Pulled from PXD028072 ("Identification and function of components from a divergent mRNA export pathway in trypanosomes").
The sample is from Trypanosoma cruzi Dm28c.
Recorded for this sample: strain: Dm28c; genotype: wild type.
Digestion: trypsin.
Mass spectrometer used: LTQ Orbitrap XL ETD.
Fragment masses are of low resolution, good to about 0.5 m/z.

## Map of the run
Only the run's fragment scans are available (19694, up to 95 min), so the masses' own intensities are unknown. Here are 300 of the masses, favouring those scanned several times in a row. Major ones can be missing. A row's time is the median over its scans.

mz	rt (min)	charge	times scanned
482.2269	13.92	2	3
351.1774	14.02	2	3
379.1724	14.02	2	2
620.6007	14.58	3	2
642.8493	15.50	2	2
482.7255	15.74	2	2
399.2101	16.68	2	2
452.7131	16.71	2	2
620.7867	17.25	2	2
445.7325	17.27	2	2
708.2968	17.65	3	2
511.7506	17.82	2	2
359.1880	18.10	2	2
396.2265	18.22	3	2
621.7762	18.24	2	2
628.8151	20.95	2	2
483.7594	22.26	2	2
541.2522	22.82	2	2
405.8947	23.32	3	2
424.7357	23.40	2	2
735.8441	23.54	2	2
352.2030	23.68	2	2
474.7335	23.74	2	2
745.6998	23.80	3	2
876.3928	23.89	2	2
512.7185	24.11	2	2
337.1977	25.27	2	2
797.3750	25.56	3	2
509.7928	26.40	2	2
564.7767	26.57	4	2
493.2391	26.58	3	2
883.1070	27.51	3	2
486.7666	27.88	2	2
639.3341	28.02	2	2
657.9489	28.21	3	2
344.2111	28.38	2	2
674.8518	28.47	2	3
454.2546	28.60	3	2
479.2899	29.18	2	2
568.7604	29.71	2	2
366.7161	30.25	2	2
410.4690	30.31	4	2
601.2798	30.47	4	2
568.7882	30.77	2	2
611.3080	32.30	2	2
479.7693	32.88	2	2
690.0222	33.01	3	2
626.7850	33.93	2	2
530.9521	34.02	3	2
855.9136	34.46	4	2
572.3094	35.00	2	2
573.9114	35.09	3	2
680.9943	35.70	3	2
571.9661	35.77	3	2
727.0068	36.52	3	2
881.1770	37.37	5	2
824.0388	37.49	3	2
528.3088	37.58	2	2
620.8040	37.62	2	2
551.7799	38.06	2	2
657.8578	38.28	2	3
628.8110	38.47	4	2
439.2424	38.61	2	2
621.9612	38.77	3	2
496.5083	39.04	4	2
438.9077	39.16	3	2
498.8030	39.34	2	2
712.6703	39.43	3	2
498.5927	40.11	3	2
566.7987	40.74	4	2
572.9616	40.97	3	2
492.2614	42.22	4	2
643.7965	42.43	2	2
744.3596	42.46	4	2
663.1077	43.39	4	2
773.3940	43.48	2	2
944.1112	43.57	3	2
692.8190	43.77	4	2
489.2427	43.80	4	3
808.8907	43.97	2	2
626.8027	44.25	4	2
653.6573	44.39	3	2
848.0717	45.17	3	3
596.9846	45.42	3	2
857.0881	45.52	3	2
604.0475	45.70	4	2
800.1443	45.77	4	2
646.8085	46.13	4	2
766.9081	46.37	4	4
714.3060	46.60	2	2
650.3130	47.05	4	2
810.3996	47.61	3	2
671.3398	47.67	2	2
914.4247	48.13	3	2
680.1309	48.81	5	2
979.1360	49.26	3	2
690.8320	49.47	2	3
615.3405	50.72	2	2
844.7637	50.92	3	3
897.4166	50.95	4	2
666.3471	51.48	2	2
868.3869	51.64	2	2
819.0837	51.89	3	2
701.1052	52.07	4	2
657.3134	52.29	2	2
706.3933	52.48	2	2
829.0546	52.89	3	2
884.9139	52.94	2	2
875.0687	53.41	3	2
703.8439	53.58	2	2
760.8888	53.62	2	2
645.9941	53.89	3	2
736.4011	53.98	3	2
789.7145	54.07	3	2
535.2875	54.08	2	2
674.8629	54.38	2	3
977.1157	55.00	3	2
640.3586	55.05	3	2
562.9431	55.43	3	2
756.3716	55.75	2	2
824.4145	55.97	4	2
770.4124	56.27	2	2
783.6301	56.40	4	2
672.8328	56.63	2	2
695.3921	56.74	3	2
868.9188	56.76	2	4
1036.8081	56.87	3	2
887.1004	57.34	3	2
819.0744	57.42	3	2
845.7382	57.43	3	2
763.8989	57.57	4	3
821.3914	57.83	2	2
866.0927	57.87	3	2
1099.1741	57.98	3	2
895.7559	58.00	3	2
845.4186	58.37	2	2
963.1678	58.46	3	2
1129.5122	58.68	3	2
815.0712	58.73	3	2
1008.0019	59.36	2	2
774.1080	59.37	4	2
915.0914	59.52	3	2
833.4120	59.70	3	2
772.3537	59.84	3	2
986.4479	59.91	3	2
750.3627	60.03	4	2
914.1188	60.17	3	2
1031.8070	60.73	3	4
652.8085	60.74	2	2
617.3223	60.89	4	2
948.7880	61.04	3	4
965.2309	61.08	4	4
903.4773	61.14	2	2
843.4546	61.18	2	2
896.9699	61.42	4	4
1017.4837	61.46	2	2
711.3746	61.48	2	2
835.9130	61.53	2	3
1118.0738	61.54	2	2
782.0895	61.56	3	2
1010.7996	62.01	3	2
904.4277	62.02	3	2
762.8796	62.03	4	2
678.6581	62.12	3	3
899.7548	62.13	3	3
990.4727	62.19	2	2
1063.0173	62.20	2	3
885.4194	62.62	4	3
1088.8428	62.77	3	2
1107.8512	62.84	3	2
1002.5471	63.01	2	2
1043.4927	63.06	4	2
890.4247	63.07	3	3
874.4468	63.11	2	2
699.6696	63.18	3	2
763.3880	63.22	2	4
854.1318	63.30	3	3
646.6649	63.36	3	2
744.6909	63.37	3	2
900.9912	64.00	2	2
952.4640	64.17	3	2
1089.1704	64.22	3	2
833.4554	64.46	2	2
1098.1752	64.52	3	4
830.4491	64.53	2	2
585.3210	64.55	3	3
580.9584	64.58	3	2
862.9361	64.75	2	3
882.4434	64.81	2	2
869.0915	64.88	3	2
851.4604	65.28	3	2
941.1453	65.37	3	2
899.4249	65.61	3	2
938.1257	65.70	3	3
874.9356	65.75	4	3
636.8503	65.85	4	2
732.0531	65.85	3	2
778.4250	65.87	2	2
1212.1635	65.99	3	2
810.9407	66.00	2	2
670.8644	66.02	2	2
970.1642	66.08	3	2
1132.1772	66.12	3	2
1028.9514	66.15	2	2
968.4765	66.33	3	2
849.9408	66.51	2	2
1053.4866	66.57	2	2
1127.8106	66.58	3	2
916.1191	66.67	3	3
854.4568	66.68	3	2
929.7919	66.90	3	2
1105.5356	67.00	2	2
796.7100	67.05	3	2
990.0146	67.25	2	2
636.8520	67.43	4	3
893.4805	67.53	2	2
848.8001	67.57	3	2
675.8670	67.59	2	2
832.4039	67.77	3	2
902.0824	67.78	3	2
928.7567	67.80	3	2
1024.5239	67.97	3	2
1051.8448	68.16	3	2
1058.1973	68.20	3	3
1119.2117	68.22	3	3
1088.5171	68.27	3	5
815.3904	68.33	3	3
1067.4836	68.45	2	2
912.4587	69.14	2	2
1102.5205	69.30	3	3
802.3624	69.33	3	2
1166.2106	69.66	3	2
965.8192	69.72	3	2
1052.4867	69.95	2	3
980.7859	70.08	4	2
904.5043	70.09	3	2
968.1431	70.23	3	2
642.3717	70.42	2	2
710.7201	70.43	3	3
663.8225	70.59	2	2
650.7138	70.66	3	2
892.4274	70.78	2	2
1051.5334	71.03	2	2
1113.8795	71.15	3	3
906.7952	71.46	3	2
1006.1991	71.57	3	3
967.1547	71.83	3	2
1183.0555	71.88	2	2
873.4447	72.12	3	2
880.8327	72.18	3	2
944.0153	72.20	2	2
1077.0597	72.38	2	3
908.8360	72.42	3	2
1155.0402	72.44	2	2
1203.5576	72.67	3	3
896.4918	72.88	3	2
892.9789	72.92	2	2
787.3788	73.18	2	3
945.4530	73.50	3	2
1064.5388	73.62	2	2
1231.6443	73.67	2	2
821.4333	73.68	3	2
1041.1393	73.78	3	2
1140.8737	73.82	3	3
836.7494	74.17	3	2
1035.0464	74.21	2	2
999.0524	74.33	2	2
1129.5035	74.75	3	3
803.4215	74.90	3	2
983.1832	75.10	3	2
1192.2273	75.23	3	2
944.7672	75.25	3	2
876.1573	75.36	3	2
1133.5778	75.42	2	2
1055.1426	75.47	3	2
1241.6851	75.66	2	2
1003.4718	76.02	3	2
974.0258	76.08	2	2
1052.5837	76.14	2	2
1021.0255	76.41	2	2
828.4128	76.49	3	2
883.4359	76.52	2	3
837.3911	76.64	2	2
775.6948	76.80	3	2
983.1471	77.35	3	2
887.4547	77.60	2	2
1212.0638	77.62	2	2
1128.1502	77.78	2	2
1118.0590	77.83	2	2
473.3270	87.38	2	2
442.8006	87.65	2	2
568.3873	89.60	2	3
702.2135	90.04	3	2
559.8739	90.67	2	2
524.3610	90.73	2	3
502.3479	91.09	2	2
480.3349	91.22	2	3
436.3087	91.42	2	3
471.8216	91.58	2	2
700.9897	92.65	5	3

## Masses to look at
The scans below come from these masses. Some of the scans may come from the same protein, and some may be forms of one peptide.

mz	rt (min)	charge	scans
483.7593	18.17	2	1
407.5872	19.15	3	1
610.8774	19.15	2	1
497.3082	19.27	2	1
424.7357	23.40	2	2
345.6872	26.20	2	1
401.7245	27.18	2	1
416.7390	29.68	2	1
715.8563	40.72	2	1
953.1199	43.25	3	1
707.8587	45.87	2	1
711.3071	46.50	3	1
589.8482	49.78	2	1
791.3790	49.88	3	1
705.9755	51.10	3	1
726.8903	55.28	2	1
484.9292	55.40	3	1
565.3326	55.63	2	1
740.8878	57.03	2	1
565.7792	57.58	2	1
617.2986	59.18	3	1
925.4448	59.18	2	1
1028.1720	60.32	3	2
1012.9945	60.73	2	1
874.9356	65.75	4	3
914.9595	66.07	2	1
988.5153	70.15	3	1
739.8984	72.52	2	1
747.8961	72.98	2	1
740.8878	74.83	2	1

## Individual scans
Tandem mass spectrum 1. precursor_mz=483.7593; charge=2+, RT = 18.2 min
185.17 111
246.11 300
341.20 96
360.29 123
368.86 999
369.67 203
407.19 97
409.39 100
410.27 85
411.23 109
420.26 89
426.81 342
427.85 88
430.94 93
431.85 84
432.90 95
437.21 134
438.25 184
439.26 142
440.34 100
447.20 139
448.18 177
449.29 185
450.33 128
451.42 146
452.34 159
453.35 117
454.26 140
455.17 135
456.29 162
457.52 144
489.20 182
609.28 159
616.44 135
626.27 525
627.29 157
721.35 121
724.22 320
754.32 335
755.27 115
Ions assigned: 185.17 (a2); 246.11 (y2); 341.20 (b3); 368.86 (y6-H2O^2); 489.20 (y4); 609.28 (y5-NH3); 626.27 (y5); 627.29 (y5 13C); 721.35 (b6); 754.32 (y6); 755.27 (y6 13C)
Call: LVQHNEAR (firm, 99%)

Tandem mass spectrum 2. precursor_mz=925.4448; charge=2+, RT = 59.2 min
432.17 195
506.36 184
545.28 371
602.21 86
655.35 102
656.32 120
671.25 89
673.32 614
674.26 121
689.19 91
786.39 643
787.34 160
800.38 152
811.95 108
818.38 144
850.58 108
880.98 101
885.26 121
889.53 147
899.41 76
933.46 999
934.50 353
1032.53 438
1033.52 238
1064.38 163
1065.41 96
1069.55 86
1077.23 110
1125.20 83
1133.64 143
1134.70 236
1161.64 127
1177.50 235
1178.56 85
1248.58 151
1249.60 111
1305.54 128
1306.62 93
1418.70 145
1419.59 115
Ions assigned: 432.17 (y3); 545.28 (y4); 602.21 (b5); 655.35 (y5-H2O); 656.32 (y5-NH3); 671.25 (b6-H2O); 673.32 (y5); 674.26 (y5 13C); 689.19 (b6); 786.39 (y6); 787.34 (y6 13C); 818.38 (b7); 899.41 (b8-H2O); 933.46 (y7); 934.50 (y7 13C); 1032.53 (y8); 1033.52 (y8 13C); 1064.38 (b9); 1065.41 (b9 13C); 1161.64 (y9); 1177.50 (b10); 1178.56 (b10 13C); 1248.58 (y10); 1249.60 (y10 13C); 1305.54 (b11); 1306.62 (b11 13C); 1418.70 (b12); 1419.59 (b12 13C)
Call: LDDEESEVFLQIQER (firm, 99%)

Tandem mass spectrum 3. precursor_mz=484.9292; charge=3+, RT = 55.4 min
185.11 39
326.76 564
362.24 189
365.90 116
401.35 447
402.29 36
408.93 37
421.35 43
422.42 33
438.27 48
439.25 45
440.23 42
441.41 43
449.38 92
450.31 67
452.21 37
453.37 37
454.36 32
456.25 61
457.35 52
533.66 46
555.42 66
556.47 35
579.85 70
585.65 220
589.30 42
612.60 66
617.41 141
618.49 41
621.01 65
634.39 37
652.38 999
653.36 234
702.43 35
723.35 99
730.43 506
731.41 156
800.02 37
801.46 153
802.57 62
Ions assigned: 185.11 (a2); 326.76 (y6^2); 362.24 (y7^2); 365.90 (b7^2); 401.35 (b8^2); 555.42 (y5); 617.41 (b6); 618.49 (b6 13C); 621.01 (y12^2); 634.39 (y6-H2O); 652.38 (y6); 653.36 (y6 13C); 723.35 (y7); 730.43 (b7); 731.41 (b7 13C); 801.46 (b8); 802.57 (b8 13C)
Call: VLEFAGLAPSGTYK (good, 90%)

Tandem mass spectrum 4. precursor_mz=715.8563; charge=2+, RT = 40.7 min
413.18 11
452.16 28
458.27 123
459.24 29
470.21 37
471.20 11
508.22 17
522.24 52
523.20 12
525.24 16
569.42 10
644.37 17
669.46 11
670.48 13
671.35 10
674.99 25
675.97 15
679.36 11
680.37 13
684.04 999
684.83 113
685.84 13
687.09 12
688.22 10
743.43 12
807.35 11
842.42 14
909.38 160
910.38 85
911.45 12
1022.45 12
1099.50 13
Ions assigned: 522.24 (y4); 523.20 (y4 13C); 909.38 (b8); 910.38 (b8 13C)
Call: (pyro)-QRQEVVADISM(ox)R (good, 90%)

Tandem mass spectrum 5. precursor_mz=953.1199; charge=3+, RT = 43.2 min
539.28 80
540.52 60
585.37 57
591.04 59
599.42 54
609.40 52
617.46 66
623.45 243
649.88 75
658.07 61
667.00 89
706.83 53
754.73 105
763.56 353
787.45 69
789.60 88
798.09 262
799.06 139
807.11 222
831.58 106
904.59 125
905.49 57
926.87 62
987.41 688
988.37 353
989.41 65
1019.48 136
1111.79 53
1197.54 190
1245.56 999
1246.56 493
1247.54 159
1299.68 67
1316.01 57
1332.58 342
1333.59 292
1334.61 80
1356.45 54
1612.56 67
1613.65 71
Ions assigned: 617.46 (y6); 623.45 (y12^2); 649.88 (b12^2); 667.00 (y13^2); 706.83 (b13^2); 754.73 (b14-H2O^2 or b14-NH3^2); 763.56 (b14^2); 798.09 (b15-H2O^2); 807.11 (b15^2); 904.59 (y9); 905.49 (y9 13C); 926.87 (y18-H2O^2); 987.41 (b9); 988.37 (b9 13C); 1019.48 (y10); 1197.54 (b11); 1245.56 (y12); 1246.56 (y12 13C); 1332.58 (y13); 1333.59 (y13 13C)
Call: AEERDNSGQPITNLSPEDGTEAQLSAK (good, 90%)

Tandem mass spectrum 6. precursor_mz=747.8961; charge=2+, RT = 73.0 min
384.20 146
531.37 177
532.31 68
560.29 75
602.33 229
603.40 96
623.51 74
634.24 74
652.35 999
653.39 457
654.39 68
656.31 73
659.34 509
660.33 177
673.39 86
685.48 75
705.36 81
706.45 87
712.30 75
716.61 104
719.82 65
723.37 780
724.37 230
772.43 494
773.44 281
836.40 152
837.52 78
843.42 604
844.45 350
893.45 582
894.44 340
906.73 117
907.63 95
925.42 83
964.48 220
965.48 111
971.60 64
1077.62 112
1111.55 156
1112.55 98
Ions assigned: 384.20 (b3); 531.37 (b4); 532.31 (b4 13C); 602.33 (b5); 603.40 (b5 13C); 634.24 (y6-H2O); 652.35 (y6); 653.39 (y6 13C); 659.34 (b6); 660.33 (b6 13C); 705.36 (y7-H2O); 723.37 (y7); 724.37 (y7 13C); 772.43 (b7); 773.44 (b7 13C); 836.40 (y8); 837.52 (y8 13C); 843.42 (b8); 844.45 (b8 13C); 893.45 (y9); 894.44 (y9 13C); 964.48 (y10); 965.48 (y10 13C); 1111.55 (y11); 1112.55 (y11 13C)
Call: (ac)-VLEFAGLAPSGTYK (tentative, 40%)

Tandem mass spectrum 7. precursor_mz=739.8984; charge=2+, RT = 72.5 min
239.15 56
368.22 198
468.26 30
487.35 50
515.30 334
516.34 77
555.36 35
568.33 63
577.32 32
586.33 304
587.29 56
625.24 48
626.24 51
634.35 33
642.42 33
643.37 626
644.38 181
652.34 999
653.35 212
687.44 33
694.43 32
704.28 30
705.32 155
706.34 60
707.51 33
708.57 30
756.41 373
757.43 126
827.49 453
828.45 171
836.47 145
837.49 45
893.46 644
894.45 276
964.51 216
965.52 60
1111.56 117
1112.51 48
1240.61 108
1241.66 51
Relative to scan 3, the neutral mass is about 26.02 Da heavier. The peaks in common include that scan's y5 and y6. Moved by the same mass: scan 3's b6 to 643.37, b7 to 756.41, b8 to 827.49.
Ions assigned: 239.15 (b2); 368.22 (b3); 468.26 (y4); 487.35 (a4); 515.30 (b4); 516.34 (b4 13C); 555.36 (y5); 568.33 (b5-H2O); 586.33 (b5); 587.29 (b5 13C); 625.24 (b6-H2O); 634.35 (y6-H2O); 643.37 (b6); 644.38 (b6 13C); 652.34 (y6); 653.35 (y6 13C); 705.32 (y7-H2O); 756.41 (b7); 757.43 (b7 13C); 827.49 (b8); 828.45 (b8 13C); 836.47 (y8); 837.49 (y8 13C); 893.46 (y9); 894.45 (y9 13C); 964.51 (y10); 965.52 (y10 13C); 1111.56 (y11); 1112.51 (y11 13C); 1240.61 (y12); 1241.66 (y12 13C)
Call: (+26)-VLEFAGLAPSGTYK (good, 90%)

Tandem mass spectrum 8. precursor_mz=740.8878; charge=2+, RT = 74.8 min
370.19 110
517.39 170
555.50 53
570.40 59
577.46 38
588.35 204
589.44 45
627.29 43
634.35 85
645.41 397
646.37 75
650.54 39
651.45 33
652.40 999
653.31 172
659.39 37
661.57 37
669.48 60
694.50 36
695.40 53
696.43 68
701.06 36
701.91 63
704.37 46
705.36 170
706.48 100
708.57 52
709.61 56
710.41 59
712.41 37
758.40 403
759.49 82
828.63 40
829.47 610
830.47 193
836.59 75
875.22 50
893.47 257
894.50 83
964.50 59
Relative to scan 3, this peptide measures about 28.00 Da heavier. Recurring here: scan 3's y6. Shifted by that mass: scan 3's b6 to 645.41, b7 to 758.40, b8 to 829.47.
Ions assigned: 370.19 (b3); 517.39 (b4); 570.40 (b5-H2O); 588.35 (b5); 589.44 (b5 13C); 627.29 (b6-H2O); 634.35 (y6-H2O); 645.41 (b6); 646.37 (b6 13C); 652.40 (y6); 653.31 (y6 13C); 705.36 (y7-H2O); 706.48 (y7-H2O 13C); 758.40 (b7); 759.49 (b7 13C); 829.47 (b8); 830.47 (b8 13C); 836.59 (y8); 893.47 (y9); 894.50 (y9 13C); 964.50 (y10)
Call: (fo)-VLEFAGLAPSGTYK (good, 90%)

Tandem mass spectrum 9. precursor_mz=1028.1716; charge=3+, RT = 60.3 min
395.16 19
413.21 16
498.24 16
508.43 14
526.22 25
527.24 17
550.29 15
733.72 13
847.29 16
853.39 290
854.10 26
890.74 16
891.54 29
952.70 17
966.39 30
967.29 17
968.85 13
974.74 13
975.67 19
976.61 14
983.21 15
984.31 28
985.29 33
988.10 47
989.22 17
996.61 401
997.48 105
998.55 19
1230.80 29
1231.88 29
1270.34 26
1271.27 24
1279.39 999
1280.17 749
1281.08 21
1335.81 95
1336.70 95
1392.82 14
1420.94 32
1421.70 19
Ions assigned: 526.22 (b5); 853.39 (y21^3); 891.54 (y7); 985.29 (y25^3); 1230.80 (y20^2); 1270.34 (y21-H2O^2); 1279.39 (y21^2); 1335.81 (b12 or y22^2); 1420.94 (y24^2)
Call: ELGLLPPEEEVEWNENKGQPEDLYVR (good, 90%)

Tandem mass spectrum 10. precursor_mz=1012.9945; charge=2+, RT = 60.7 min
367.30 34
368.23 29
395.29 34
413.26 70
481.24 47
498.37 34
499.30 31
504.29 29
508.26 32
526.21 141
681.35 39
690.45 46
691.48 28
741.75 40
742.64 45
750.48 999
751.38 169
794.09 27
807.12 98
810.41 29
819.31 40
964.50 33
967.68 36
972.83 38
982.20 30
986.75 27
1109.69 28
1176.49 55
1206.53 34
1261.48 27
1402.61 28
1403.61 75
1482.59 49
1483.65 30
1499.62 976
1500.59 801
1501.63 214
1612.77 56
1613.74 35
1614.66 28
Ions assigned: 395.29 (b4-H2O); 413.26 (b4); 498.37 (a5); 504.29 (y4); 508.26 (b5-H2O); 526.21 (b5); 690.45 (y5); 750.48 (y12^2); 807.12 (y13^2); 819.31 (y6); 1176.49 (y9); 1206.53 (b11); 1402.61 (y11); 1482.59 (y12-NH3); 1483.65 (y12-NH3 13C); 1499.62 (y12); 1500.59 (y12 13C); 1612.77 (y13); 1613.74 (y13 13C)
Call: ELGLLPPEEEVEWNENK (good, 90%)

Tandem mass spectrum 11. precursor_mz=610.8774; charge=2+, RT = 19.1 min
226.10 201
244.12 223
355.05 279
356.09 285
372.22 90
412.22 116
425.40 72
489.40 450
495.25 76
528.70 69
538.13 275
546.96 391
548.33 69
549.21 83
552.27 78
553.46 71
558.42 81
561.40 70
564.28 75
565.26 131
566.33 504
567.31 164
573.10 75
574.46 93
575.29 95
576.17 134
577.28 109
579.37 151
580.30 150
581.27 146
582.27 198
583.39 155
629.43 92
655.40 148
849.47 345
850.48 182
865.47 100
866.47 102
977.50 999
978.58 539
Ions assigned: 226.10 (y2-H2O); 244.12 (y2); 356.09 (b3); 372.22 (y3); 489.40 (b9^2); 548.33 (b5-H2O); 558.42 (y5); 566.33 (b5); 567.31 (b5 13C); 575.29 (y10^2); 655.40 (y6); 849.47 (b8); 850.48 (b8 13C); 865.47 (y8); 977.50 (b9); 978.58 (b9 13C)
Call: ARKPLPGEKPK (firm, 99%)

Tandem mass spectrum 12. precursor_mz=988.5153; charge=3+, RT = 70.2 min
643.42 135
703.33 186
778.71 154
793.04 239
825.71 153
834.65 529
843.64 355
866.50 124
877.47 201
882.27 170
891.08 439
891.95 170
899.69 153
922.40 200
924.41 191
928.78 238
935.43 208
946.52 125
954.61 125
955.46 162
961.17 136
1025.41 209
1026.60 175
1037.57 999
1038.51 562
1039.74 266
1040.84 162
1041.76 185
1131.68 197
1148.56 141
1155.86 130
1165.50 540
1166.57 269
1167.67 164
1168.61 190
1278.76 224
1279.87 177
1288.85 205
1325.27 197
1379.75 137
Ions assigned: 703.33 (y7); 793.04 (b13^2); 843.64 (b14^2); 866.50 (y8); 891.08 (b15-H2O^2); 1025.41 (b9); 1037.57 (y10); 1038.51 (y10 13C); 1148.56 (y11-NH3); 1165.50 (y11); 1166.57 (y11 13C); 1278.76 (y12); 1279.87 (y12 13C); 1288.85 (b22^2); 1379.75 (y13)
Call: FESSPIHNLPWYLTLQGNYTTLAGLK (good, 90%)

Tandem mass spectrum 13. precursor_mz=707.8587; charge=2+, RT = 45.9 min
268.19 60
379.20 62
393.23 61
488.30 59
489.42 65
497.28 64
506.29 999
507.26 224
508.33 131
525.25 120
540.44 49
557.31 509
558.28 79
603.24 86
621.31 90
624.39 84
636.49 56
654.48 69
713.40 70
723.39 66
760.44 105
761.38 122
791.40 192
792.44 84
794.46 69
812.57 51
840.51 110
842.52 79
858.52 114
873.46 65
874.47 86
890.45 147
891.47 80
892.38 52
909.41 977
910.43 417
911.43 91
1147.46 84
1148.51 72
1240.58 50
Ions assigned: 268.19 (b2); 379.20 (b3-NH3); 393.23 (y3); 488.30 (y4-H2O); 497.28 (a4); 506.29 (y4); 525.25 (b4); 603.24 (y5-H2O); 621.31 (y5); 624.39 (b5); 723.39 (b6); 791.40 (y7); 792.44 (y7 13C); 794.46 (b7); 873.46 (y8-NH3); 890.45 (y8); 909.41 (b8); 910.43 (b8 13C); 1147.46 (y10); 1148.51 (y10 13C); 1240.58 (b11)
Call: (pyro)-QRQEVVADISMR (firm, 99%)

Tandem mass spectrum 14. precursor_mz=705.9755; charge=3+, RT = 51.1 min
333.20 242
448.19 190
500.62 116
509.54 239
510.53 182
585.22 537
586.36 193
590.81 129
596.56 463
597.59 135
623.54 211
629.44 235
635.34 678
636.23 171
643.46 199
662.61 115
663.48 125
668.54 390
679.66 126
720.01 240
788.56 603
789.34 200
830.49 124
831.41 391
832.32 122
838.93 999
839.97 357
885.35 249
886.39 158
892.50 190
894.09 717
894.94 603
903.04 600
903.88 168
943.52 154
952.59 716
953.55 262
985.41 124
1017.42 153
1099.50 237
Ions assigned: 333.20 (y3); 448.19 (y4); 509.54 (y8^2); 585.22 (y5); 586.36 (y5 13C); 635.34 (y15^3); 643.46 (b10^2); 668.54 (y16^3); 720.01 (y11^2); 788.56 (y12^2); 831.41 (y7); 832.32 (y7 13C); 838.93 (y13^2); 892.50 (b14^2); 903.04 (y14^2); 943.52 (y15-H2O^2); 952.59 (y15^2); 985.41 (b8); 1017.42 (y8); 1099.50 (b9)
Call: (ac)-AVVQTHC(cam)FNWMDHDGTR (firm, 99%)

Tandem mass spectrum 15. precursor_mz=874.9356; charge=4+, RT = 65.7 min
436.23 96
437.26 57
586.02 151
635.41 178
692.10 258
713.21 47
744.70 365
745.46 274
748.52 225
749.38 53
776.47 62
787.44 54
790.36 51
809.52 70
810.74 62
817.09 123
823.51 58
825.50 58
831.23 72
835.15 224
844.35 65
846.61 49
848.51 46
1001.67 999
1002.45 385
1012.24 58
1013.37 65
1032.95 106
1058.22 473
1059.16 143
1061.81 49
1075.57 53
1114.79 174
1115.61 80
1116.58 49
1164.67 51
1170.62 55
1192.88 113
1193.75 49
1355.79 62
Ions assigned: 586.02 (b12^2); 635.41 (b13^2); 692.10 (b14^2); 713.21 (b7); 748.52 (b15^2); 776.47 (y21^3); 1001.67 (y18^2); 1058.22 (y19^2); 1114.79 (y20^2); 1170.62 (b12); 1192.88 (y22^2)
Call: RGEVEAAAEEAGVLLPSESEFDVTSLHAALENR (good, 90%)

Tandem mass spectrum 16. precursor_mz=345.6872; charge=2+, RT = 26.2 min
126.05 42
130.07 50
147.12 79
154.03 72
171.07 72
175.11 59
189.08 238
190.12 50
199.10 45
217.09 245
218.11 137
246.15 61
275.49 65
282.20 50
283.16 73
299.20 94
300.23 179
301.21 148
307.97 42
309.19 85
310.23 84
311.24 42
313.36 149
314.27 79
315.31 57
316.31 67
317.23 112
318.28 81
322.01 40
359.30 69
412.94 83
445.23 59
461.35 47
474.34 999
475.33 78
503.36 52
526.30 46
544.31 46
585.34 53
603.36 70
Ions assigned: none
Call: none found

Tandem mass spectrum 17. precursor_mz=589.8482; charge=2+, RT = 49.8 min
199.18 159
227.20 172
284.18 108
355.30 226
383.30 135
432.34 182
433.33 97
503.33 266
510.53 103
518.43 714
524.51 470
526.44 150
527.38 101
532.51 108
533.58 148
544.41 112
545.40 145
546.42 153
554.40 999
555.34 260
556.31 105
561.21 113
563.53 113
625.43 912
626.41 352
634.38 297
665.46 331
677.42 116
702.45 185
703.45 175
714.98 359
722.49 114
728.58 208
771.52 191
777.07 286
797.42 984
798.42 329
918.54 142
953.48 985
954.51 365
Ions assigned: 524.51 (b10^2); 526.44 (b5); 554.40 (y5); 555.34 (y5 13C); 625.43 (b6); 626.41 (b6 13C); 722.49 (b7); 918.54 (b9)
Call: ALANRVPPVEL (firm, 98%)

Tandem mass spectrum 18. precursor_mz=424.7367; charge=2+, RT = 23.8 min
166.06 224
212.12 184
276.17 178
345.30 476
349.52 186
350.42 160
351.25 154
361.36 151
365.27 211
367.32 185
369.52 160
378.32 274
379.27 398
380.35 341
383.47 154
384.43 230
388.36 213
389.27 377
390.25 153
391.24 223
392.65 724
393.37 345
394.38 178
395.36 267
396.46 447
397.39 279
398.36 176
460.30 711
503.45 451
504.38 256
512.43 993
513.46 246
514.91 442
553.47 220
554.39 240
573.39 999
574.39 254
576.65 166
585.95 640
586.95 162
Ions assigned: 276.17 (b2); 345.30 (y3); 361.36 (a3); 389.27 (b3); 460.30 (y4); 573.39 (y5); 574.39 (y5 13C)
Call: M(ox)KLDAVR (good, 95%)

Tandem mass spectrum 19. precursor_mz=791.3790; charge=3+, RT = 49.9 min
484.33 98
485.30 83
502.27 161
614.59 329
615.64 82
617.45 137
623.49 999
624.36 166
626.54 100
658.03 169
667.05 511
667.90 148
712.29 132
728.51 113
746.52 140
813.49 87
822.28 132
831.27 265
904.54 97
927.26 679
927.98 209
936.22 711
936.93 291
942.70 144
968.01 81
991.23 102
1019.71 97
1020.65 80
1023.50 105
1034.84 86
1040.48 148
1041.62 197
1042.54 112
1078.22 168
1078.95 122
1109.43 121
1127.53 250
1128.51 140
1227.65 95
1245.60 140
Compared with scan 5, this peptide measures about 485.22 Da lighter. Recurring here: that scan's y6, y9, y12, y12^2 and y13^2. Moved by the same mass: that scan's b9 to 502.27 (b5 here), b11 to 712.29 (b7 here).
Ions assigned: 502.27 (b5); 614.59 (y12-H2O^2); 617.45 (y6); 623.49 (y12^2); 667.05 (y13^2); 712.29 (b7); 746.52 (y7); 813.49 (b8); 831.27 (y16^2); 904.54 (y9); 927.26 (b9 or y18-H2O^2); 936.22 (y18^2); 1019.71 (y20-H2O^2 or y10); 1023.50 (b10-NH3); 1034.84 (b20^2); 1040.48 (b10); 1078.22 (b21^2); 1127.53 (b11); 1128.51 (b11 13C); 1245.60 (y12)
Call: DNSGQPITNLSPEDGTEAQLSAK (good, 90%)

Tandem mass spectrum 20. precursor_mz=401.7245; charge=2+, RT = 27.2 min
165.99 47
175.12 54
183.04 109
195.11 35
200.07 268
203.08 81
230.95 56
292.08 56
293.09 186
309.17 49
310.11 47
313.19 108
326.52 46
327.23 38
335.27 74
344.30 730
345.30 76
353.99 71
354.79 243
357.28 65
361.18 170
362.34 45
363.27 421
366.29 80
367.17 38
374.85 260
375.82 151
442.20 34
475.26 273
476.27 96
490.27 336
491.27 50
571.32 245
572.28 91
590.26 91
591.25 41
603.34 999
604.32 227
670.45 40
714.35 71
Ions assigned: 175.12 (y1); 183.04 (b2-NH3); 200.07 (b2); 313.19 (b3); 361.18 (y3); 362.34 (y3 13C); 366.29 (y6^2); 442.20 (b4); 490.27 (y4); 491.27 (y4 13C); 603.34 (y5); 604.32 (y5 13C); 714.35 (y6-NH3)
Call: AQLESVR (firm, 99%)

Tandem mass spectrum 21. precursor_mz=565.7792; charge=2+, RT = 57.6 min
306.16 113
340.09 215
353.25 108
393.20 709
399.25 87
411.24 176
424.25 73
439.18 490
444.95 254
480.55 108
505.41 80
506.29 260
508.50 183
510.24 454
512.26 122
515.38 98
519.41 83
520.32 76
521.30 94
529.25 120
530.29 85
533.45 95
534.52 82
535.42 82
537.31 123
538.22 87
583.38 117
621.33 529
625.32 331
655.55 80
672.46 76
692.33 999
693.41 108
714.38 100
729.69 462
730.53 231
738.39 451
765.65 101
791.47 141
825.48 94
Relative to scan 13, the neutral mass is about 284.16 Da lighter. Shared peaks include scan 13's y3, y4, y5 and y7. Shifted by that mass: scan 13's b5 to 340.09 (b3 here), b6 to 439.18 (b4 here), b7 to 510.24 (b5 here), b8 to 625.32 (b6 here).
Ions assigned: 306.16 (y2); 340.09 (b3); 393.20 (y3); 411.24 (a4); 439.18 (b4); 506.29 (y4); 510.24 (b5); 621.33 (y5); 625.32 (b6); 692.33 (y6); 693.41 (y6 13C); 738.39 (b7); 791.47 (y7); 825.48 (b8)
Call: (pyro)-QEVVADISMR (firm, 99%)

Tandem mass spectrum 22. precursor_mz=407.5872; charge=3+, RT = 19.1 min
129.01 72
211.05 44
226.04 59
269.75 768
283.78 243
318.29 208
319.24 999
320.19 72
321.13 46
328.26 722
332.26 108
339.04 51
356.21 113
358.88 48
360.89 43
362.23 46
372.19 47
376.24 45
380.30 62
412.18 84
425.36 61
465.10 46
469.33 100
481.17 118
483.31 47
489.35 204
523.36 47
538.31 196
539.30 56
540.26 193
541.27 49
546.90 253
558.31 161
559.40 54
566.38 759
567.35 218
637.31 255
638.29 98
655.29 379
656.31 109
Same neutral mass as scan 11, at another charge and at about the same time. The peaks in common include that scan's b3, b5, b9^2, y3, y5 and y6.
Ions assigned: 129.01 (y1-H2O); 211.05 (b2-NH3); 226.04 (y2-H2O); 283.78 (b5^2); 319.24 (y6-H2O^2); 328.26 (a3 or y6^2); 332.26 (b6^2); 356.21 (b3); 360.89 (b7^2); 372.19 (y3); 483.31 (y4-H2O); 489.35 (b9^2); 540.26 (y5-H2O); 541.27 (y5-H2O 13C); 558.31 (y5); 559.40 (y5 13C); 566.38 (b5); 567.35 (b5 13C); 637.31 (y6-H2O); 638.29 (y6-H2O 13C); 655.29 (y6); 656.31 (y6 13C)
Call: ARKPLPGEKPK (firm, 99%)

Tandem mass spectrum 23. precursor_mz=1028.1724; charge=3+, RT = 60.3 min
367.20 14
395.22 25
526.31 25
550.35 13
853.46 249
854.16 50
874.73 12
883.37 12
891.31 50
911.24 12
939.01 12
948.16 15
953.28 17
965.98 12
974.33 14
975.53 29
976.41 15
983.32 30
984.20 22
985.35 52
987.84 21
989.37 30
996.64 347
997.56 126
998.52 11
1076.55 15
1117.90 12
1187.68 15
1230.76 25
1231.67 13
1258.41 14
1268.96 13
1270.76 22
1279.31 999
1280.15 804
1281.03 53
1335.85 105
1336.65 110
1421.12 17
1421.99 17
The same precursor as scan 9 and at about the same time. Shared peaks include that scan's b5, y7, y20^2, y21^2, y21^3 and y25^3.
Ions assigned: 395.22 (b4-H2O); 526.31 (b5); 853.46 (y21^3); 891.31 (y7); 985.35 (y25^3); 1230.76 (y20^2); 1279.31 (y21^2); 1335.85 (y22^2 or b12)
Call: ELGLLPPEEEVEWNENKGQPEDLYVR (good, 90%)

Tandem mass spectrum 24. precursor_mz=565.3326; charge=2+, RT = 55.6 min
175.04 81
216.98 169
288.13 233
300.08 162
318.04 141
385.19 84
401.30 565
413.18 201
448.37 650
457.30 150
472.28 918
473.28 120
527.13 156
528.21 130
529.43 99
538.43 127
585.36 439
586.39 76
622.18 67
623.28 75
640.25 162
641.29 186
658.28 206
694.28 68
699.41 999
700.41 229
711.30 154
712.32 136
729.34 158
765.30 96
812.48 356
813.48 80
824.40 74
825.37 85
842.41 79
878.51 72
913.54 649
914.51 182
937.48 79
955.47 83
Ions assigned: 175.04 (y1); 216.98 (b2); 288.13 (y2); 300.08 (b3-H2O); 318.04 (b3); 401.30 (y3); 413.18 (b4-H2O); 448.37 (y8-H2O^2); 457.30 (y8^2); 472.28 (y4); 473.28 (y4 13C); 527.13 (b5-H2O); 585.36 (y5); 586.39 (y5 13C); 640.25 (b6-H2O); 641.29 (b6-NH3); 658.28 (b6); 699.41 (y6); 700.41 (y6 13C); 711.30 (b7-H2O); 729.34 (b7); 812.48 (y7); 813.48 (y7 13C); 824.40 (b8-H2O); 825.37 (b8-NH3); 842.41 (b8); 913.54 (y8); 914.51 (y8 13C); 937.48 (b9-H2O); 955.47 (b9)
Call: SETLNLALLR (firm, 99%)

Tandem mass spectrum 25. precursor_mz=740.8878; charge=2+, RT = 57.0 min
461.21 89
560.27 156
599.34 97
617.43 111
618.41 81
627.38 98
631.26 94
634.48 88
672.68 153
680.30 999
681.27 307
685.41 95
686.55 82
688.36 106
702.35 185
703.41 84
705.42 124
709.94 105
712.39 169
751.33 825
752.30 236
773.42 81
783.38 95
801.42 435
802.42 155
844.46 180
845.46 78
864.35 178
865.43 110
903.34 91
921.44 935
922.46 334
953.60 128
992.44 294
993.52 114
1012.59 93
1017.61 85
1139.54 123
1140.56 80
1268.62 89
Compared with scan 3, the neutral mass is about 28.00 Da heavier. Recurring here: scan 3's b6 and b8. Shifted by that mass: that scan's y6 to 680.30, y7 to 751.33.
Ions assigned: 461.21 (a4 or y9^2); 560.27 (b5); 599.34 (b6-H2O); 617.43 (b6); 680.30 (y6); 681.27 (y6 13C); 702.35 (a7); 712.39 (b7-H2O); 751.33 (y7); 752.30 (y7 13C); 773.42 (a8); 783.38 (b8-H2O); 801.42 (b8); 802.42 (b8 13C); 864.35 (y8); 865.43 (y8 13C); 921.44 (y9); 922.46 (y9 13C); 992.44 (y10); 993.52 (y10 13C); 1139.54 (y11); 1140.56 (y11 13C); 1268.62 (y12)
Call: VLEFAGLAPS(fo)GTYK (tentative, 50%) / VLEFAGLAPSGT(fo)YK (speculative, 35%)
Positional isomers that this scan does not fully resolve.

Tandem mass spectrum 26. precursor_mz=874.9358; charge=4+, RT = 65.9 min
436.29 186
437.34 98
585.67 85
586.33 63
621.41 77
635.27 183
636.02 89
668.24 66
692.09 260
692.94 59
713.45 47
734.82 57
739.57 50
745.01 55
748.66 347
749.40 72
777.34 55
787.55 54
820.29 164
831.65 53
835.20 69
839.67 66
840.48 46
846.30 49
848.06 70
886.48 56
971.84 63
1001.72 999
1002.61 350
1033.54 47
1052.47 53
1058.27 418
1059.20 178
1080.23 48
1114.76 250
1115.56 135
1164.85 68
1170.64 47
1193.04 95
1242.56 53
Same precursor as scan 15 and at about the same time. Recurring here: that scan's b12^2, b13^2, b14^2, b15^2, y18^2, y19^2, y20^2 and y22^2.
Ions assigned: 585.67 (b12^2); 635.27 (b13^2); 668.24 (y18^3); 692.09 (b14^2); 713.45 (b7); 748.66 (b15^2); 1001.72 (y18^2); 1058.27 (y19^2); 1114.76 (y20^2); 1170.64 (b12); 1193.04 (y22^2)
Call: RGEVEAAAEEAGVLLPSESEFDVTSLHAALENR (good, 90%)

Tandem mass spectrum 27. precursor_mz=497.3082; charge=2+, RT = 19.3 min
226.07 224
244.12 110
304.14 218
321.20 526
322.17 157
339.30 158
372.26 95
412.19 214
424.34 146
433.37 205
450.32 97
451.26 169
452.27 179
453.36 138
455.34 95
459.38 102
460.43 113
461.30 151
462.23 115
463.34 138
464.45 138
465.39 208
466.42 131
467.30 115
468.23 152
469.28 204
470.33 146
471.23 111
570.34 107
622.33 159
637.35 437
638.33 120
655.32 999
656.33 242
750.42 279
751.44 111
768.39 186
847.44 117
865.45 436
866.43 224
Against scan 22, the neutral mass is about 227.14 Da lighter. Shared peaks include scan 22's y3 and y6. Shifted by that mass: scan 22's b5 to 339.30 (b3 here).
Ions assigned: 226.07 (b2); 244.12 (y2); 321.20 (b3-H2O); 339.30 (b3); 372.26 (y3); 424.34 (b8^2 or y8-H2O^2); 433.37 (y8^2); 622.33 (b6); 637.35 (y6-H2O); 655.32 (y6); 656.33 (y6 13C); 750.42 (b7); 751.44 (b7 13C); 768.39 (y7); 847.44 (b8); 865.45 (y8); 866.43 (y8 13C)
Call: KPLPGEKPK (good, 90%)

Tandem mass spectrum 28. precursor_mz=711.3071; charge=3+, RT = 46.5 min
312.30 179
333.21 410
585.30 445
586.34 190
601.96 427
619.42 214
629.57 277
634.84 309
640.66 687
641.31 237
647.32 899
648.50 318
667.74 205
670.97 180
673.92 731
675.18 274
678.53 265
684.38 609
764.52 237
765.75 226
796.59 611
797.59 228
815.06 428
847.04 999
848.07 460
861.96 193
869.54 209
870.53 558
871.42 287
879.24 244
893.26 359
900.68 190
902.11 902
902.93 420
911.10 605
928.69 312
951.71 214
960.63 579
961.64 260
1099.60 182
Relative to scan 14, the neutral mass is about 15.99 Da heavier. Recurring here: scan 14's b9, y3 and y5. Moved by the same mass, divided by the ion's charge: scan 14's b14^2 to 900.68, y12^2 to 796.59, y13^2 to 847.04, y14^2 to 911.10, y15^2 to 960.63.
Ions assigned: 312.30 (b3); 333.21 (y3); 585.30 (y5); 586.34 (y5 13C); 640.66 (y15^3); 673.92 (y16^3); 678.53 (b6); 796.59 (y12^2); 847.04 (y13^2); 900.68 (b14^2); 911.10 (y14^2); 928.69 (b15^2); 960.63 (y15^2); 1099.60 (b9)
Call: (ac)-AVVQTHC(cam)FNWM(ox)DHDGTR (firm, 99%)

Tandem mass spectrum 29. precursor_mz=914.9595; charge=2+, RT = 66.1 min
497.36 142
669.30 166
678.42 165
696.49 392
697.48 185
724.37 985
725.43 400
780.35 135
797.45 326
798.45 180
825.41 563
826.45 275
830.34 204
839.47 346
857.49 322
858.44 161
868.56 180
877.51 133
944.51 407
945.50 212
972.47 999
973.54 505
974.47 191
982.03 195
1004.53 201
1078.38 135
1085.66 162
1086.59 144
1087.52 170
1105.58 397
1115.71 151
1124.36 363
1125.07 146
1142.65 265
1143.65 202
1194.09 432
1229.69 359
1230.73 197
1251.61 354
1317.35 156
Ions assigned: 669.30 (b8-H2O); 724.37 (y6); 725.43 (y6 13C); 780.35 (y15^2); 825.41 (y7); 826.45 (y7 13C); 839.47 (b10-H2O); 857.49 (b10); 858.44 (b10 13C); 877.51 (y17-H2O^2); 972.47 (y8); 973.54 (y8 13C); 1004.53 (b11); 1085.66 (y9); 1087.52 (b12-H2O); 1105.58 (b12); 1142.65 (y10); 1143.65 (y10 13C); 1229.69 (y11); 1230.73 (y11 13C)
Call: GLVSGGESGIFTPS(fo)FFAK (fair, 80%)

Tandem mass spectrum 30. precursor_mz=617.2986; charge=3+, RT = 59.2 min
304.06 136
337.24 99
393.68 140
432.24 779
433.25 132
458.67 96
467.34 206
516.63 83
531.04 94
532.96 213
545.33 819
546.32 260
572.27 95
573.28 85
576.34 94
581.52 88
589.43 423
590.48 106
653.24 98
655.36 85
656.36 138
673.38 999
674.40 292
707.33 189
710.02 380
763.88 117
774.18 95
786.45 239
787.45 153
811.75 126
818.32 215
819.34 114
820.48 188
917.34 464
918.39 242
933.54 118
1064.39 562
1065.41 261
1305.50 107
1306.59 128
Same neutral mass as scan 2, in a different charge state and at about the same time. Recurring here: that scan's b7, b9, b11, y3, y4, y5, y6 and y7.
Ions assigned: 304.06 (y2); 337.24 (y5^2); 393.68 (y6^2); 432.24 (y3); 433.25 (y3 13C); 467.34 (y7^2); 532.96 (b9^2); 545.33 (y4); 546.32 (y4 13C); 581.52 (y9^2); 589.43 (b10^2); 653.24 (b11^2); 655.36 (y5-H2O); 656.36 (y5-NH3); 673.38 (y5); 674.40 (y5 13C); 710.02 (b12^2); 774.18 (b13^2); 786.45 (y6); 787.45 (y6 13C); 811.75 (y13^2); 818.32 (b7); 819.34 (b7 13C); 917.34 (b8); 918.39 (b8 13C); 933.54 (y7); 1064.39 (b9); 1065.41 (b9 13C); 1305.50 (b11)
Call: LDDEESEVFLQIQER (firm, 99%)

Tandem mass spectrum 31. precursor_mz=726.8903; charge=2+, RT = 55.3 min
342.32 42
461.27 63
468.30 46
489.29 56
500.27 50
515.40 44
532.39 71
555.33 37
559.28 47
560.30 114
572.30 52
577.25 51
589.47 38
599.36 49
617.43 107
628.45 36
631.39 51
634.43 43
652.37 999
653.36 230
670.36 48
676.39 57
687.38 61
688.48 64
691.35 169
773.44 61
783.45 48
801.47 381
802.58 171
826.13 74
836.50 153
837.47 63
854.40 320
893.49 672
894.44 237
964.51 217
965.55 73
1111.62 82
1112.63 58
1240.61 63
The same neutral mass as scan 3, at another charge and at about the same time. Shared peaks include that scan's b6, b8, y5 and y6.
Ions assigned: 342.32 (b3); 461.27 (a4); 468.30 (y4); 489.29 (b4); 532.39 (a5); 555.33 (y5); 560.30 (b5); 589.47 (a6); 599.36 (b6-H2O); 617.43 (b6); 634.43 (y6-H2O); 652.37 (y6); 653.36 (y6 13C); 773.44 (a8); 783.45 (b8-H2O); 801.47 (b8); 802.58 (b8 13C); 836.50 (y8); 837.47 (y8 13C); 893.49 (y9); 894.44 (y9 13C); 964.51 (y10); 965.55 (y10 13C); 1111.62 (y11); 1112.63 (y11 13C); 1240.61 (y12)
Call: VLEFAGLAPSGTYK (firm, 98%)

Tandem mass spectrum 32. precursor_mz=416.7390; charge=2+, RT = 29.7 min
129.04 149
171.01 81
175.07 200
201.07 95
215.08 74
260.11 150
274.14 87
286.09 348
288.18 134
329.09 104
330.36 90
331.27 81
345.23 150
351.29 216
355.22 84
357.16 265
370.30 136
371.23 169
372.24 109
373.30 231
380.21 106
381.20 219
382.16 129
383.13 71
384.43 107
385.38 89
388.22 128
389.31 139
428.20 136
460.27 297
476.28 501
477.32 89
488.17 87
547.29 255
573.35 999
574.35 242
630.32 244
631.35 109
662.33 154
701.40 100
Against scan 18, the neutral mass is about 16.00 Da lighter. Shared peaks include scan 18's y4 and y5. Shifted by that mass: that scan's b2 to 260.11, b3 to 373.30.
Ions assigned: 175.07 (y1); 260.11 (b2); 274.14 (y2); 345.23 (y3 or a3); 351.29 (y6^2); 355.22 (b3-H2O); 373.30 (b3); 460.27 (y4); 488.17 (b4); 573.35 (y5); 574.35 (y5 13C); 701.40 (y6)
Call: MKLDAVR (firm, 99%)

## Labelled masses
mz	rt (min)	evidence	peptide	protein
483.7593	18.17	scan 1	LVQHNEAR	Uncharacterized protein (V5AZ24)
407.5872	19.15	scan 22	ARKPLPGEKPK	Methyltransferase (A0A2V2USR8)
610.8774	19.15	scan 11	ARKPLPGEKPK	Methyltransferase (A0A2V2USR8)
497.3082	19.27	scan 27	KPLPGEKPK	Methyltransferase (A0A2V2USR8)
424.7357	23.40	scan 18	M(ox)KLDAVR	Uncharacterized protein (V5AZ24)
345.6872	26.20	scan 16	no label	-
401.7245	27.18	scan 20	AQLESVR	Uncharacterized protein (V5AZ24)
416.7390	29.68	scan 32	MKLDAVR	Uncharacterized protein (V5AZ24)
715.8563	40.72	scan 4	(pyro)-QRQEVVADISM(ox)R	Uncharacterized protein (V5AZ24)
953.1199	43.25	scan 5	AEERDNSGQPITNLSPEDGTEAQLSAK	Uncharacterized protein (V5AZ24)
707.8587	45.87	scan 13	(pyro)-QRQEVVADISMR	Uncharacterized protein (V5AZ24)
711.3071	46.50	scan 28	(ac)-AVVQTHC(cam)FNWM(ox)DHDGTR	Uncharacterized protein (V5AZ24)
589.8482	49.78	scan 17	ALANRVPPVEL	Uncharacterized protein (V5AZ24)
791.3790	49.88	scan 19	DNSGQPITNLSPEDGTEAQLSAK	Uncharacterized protein (V5AZ24)
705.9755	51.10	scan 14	(ac)-AVVQTHC(cam)FNWMDHDGTR	Uncharacterized protein (V5AZ24)
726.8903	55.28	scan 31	VLEFAGLAPSGTYK	Methyltransferase (A0A2V2USR8)
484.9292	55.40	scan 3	VLEFAGLAPSGTYK	Methyltransferase (A0A2V2USR8)
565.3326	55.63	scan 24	SETLNLALLR	Uncharacterized protein (V5AZ24)
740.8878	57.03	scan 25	VLEFAGLAPS(fo)GTYK (site uncertain)	Methyltransferase (A0A2V2USR8)
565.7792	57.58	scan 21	(pyro)-QEVVADISMR	Uncharacterized protein (V5AZ24)
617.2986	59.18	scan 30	LDDEESEVFLQIQER	Uncharacterized protein (V5AZ24)
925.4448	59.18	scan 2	LDDEESEVFLQIQER	Uncharacterized protein (V5AZ24)
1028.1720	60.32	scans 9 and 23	ELGLLPPEEEVEWNENKGQPEDLYVR	Uncharacterized protein (V5AZ24)
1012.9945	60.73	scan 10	ELGLLPPEEEVEWNENK	Uncharacterized protein (V5AZ24)
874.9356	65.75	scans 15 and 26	RGEVEAAAEEAGVLLPSESEFDVTSLHAALENR	Uncharacterized protein (V5AZ24)
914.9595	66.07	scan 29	GLVSGGESGIFTPS(fo)FFAK (uncertain)	Methyltransferase (A0A2V2USR8), if the peptide is right
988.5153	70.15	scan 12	FESSPIHNLPWYLTLQGNYTTLAGLK	Methyltransferase (A0A2V2USR8)
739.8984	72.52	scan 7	(+26)-VLEFAGLAPSGTYK	Methyltransferase (A0A2V2USR8)
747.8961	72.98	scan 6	(ac)-VLEFAGLAPSGTYK (only a guess)	Methyltransferase (A0A2V2USR8), if the peptide is right
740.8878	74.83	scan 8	(fo)-VLEFAGLAPSGTYK	Methyltransferase (A0A2V2USR8)

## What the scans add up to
- Scans 1, 2, 4, 5, 9, 10, 13, 14, 15, 17, 18, 19, 20, 21, 23, 24, 26, 28, 30 and 32: 14 peptides of Uncharacterized protein (TCDM_05339, V5AZ24). These scans cover residues 2-28, 42-53, 60-100, 169-209, 214-220, 234-260, 266-272 and 289-299 of its 299 residues.
- Scans 3, 7, 8, 11, 12, 22, 25, 27 and 31: 4 peptides of Methyltransferase (C4B63_101g10, A0A2V2USR8). These scans cover residues 266-291, 306-319 and 348-358 of its 358 residues. Scans 6 and 29 may belong here too.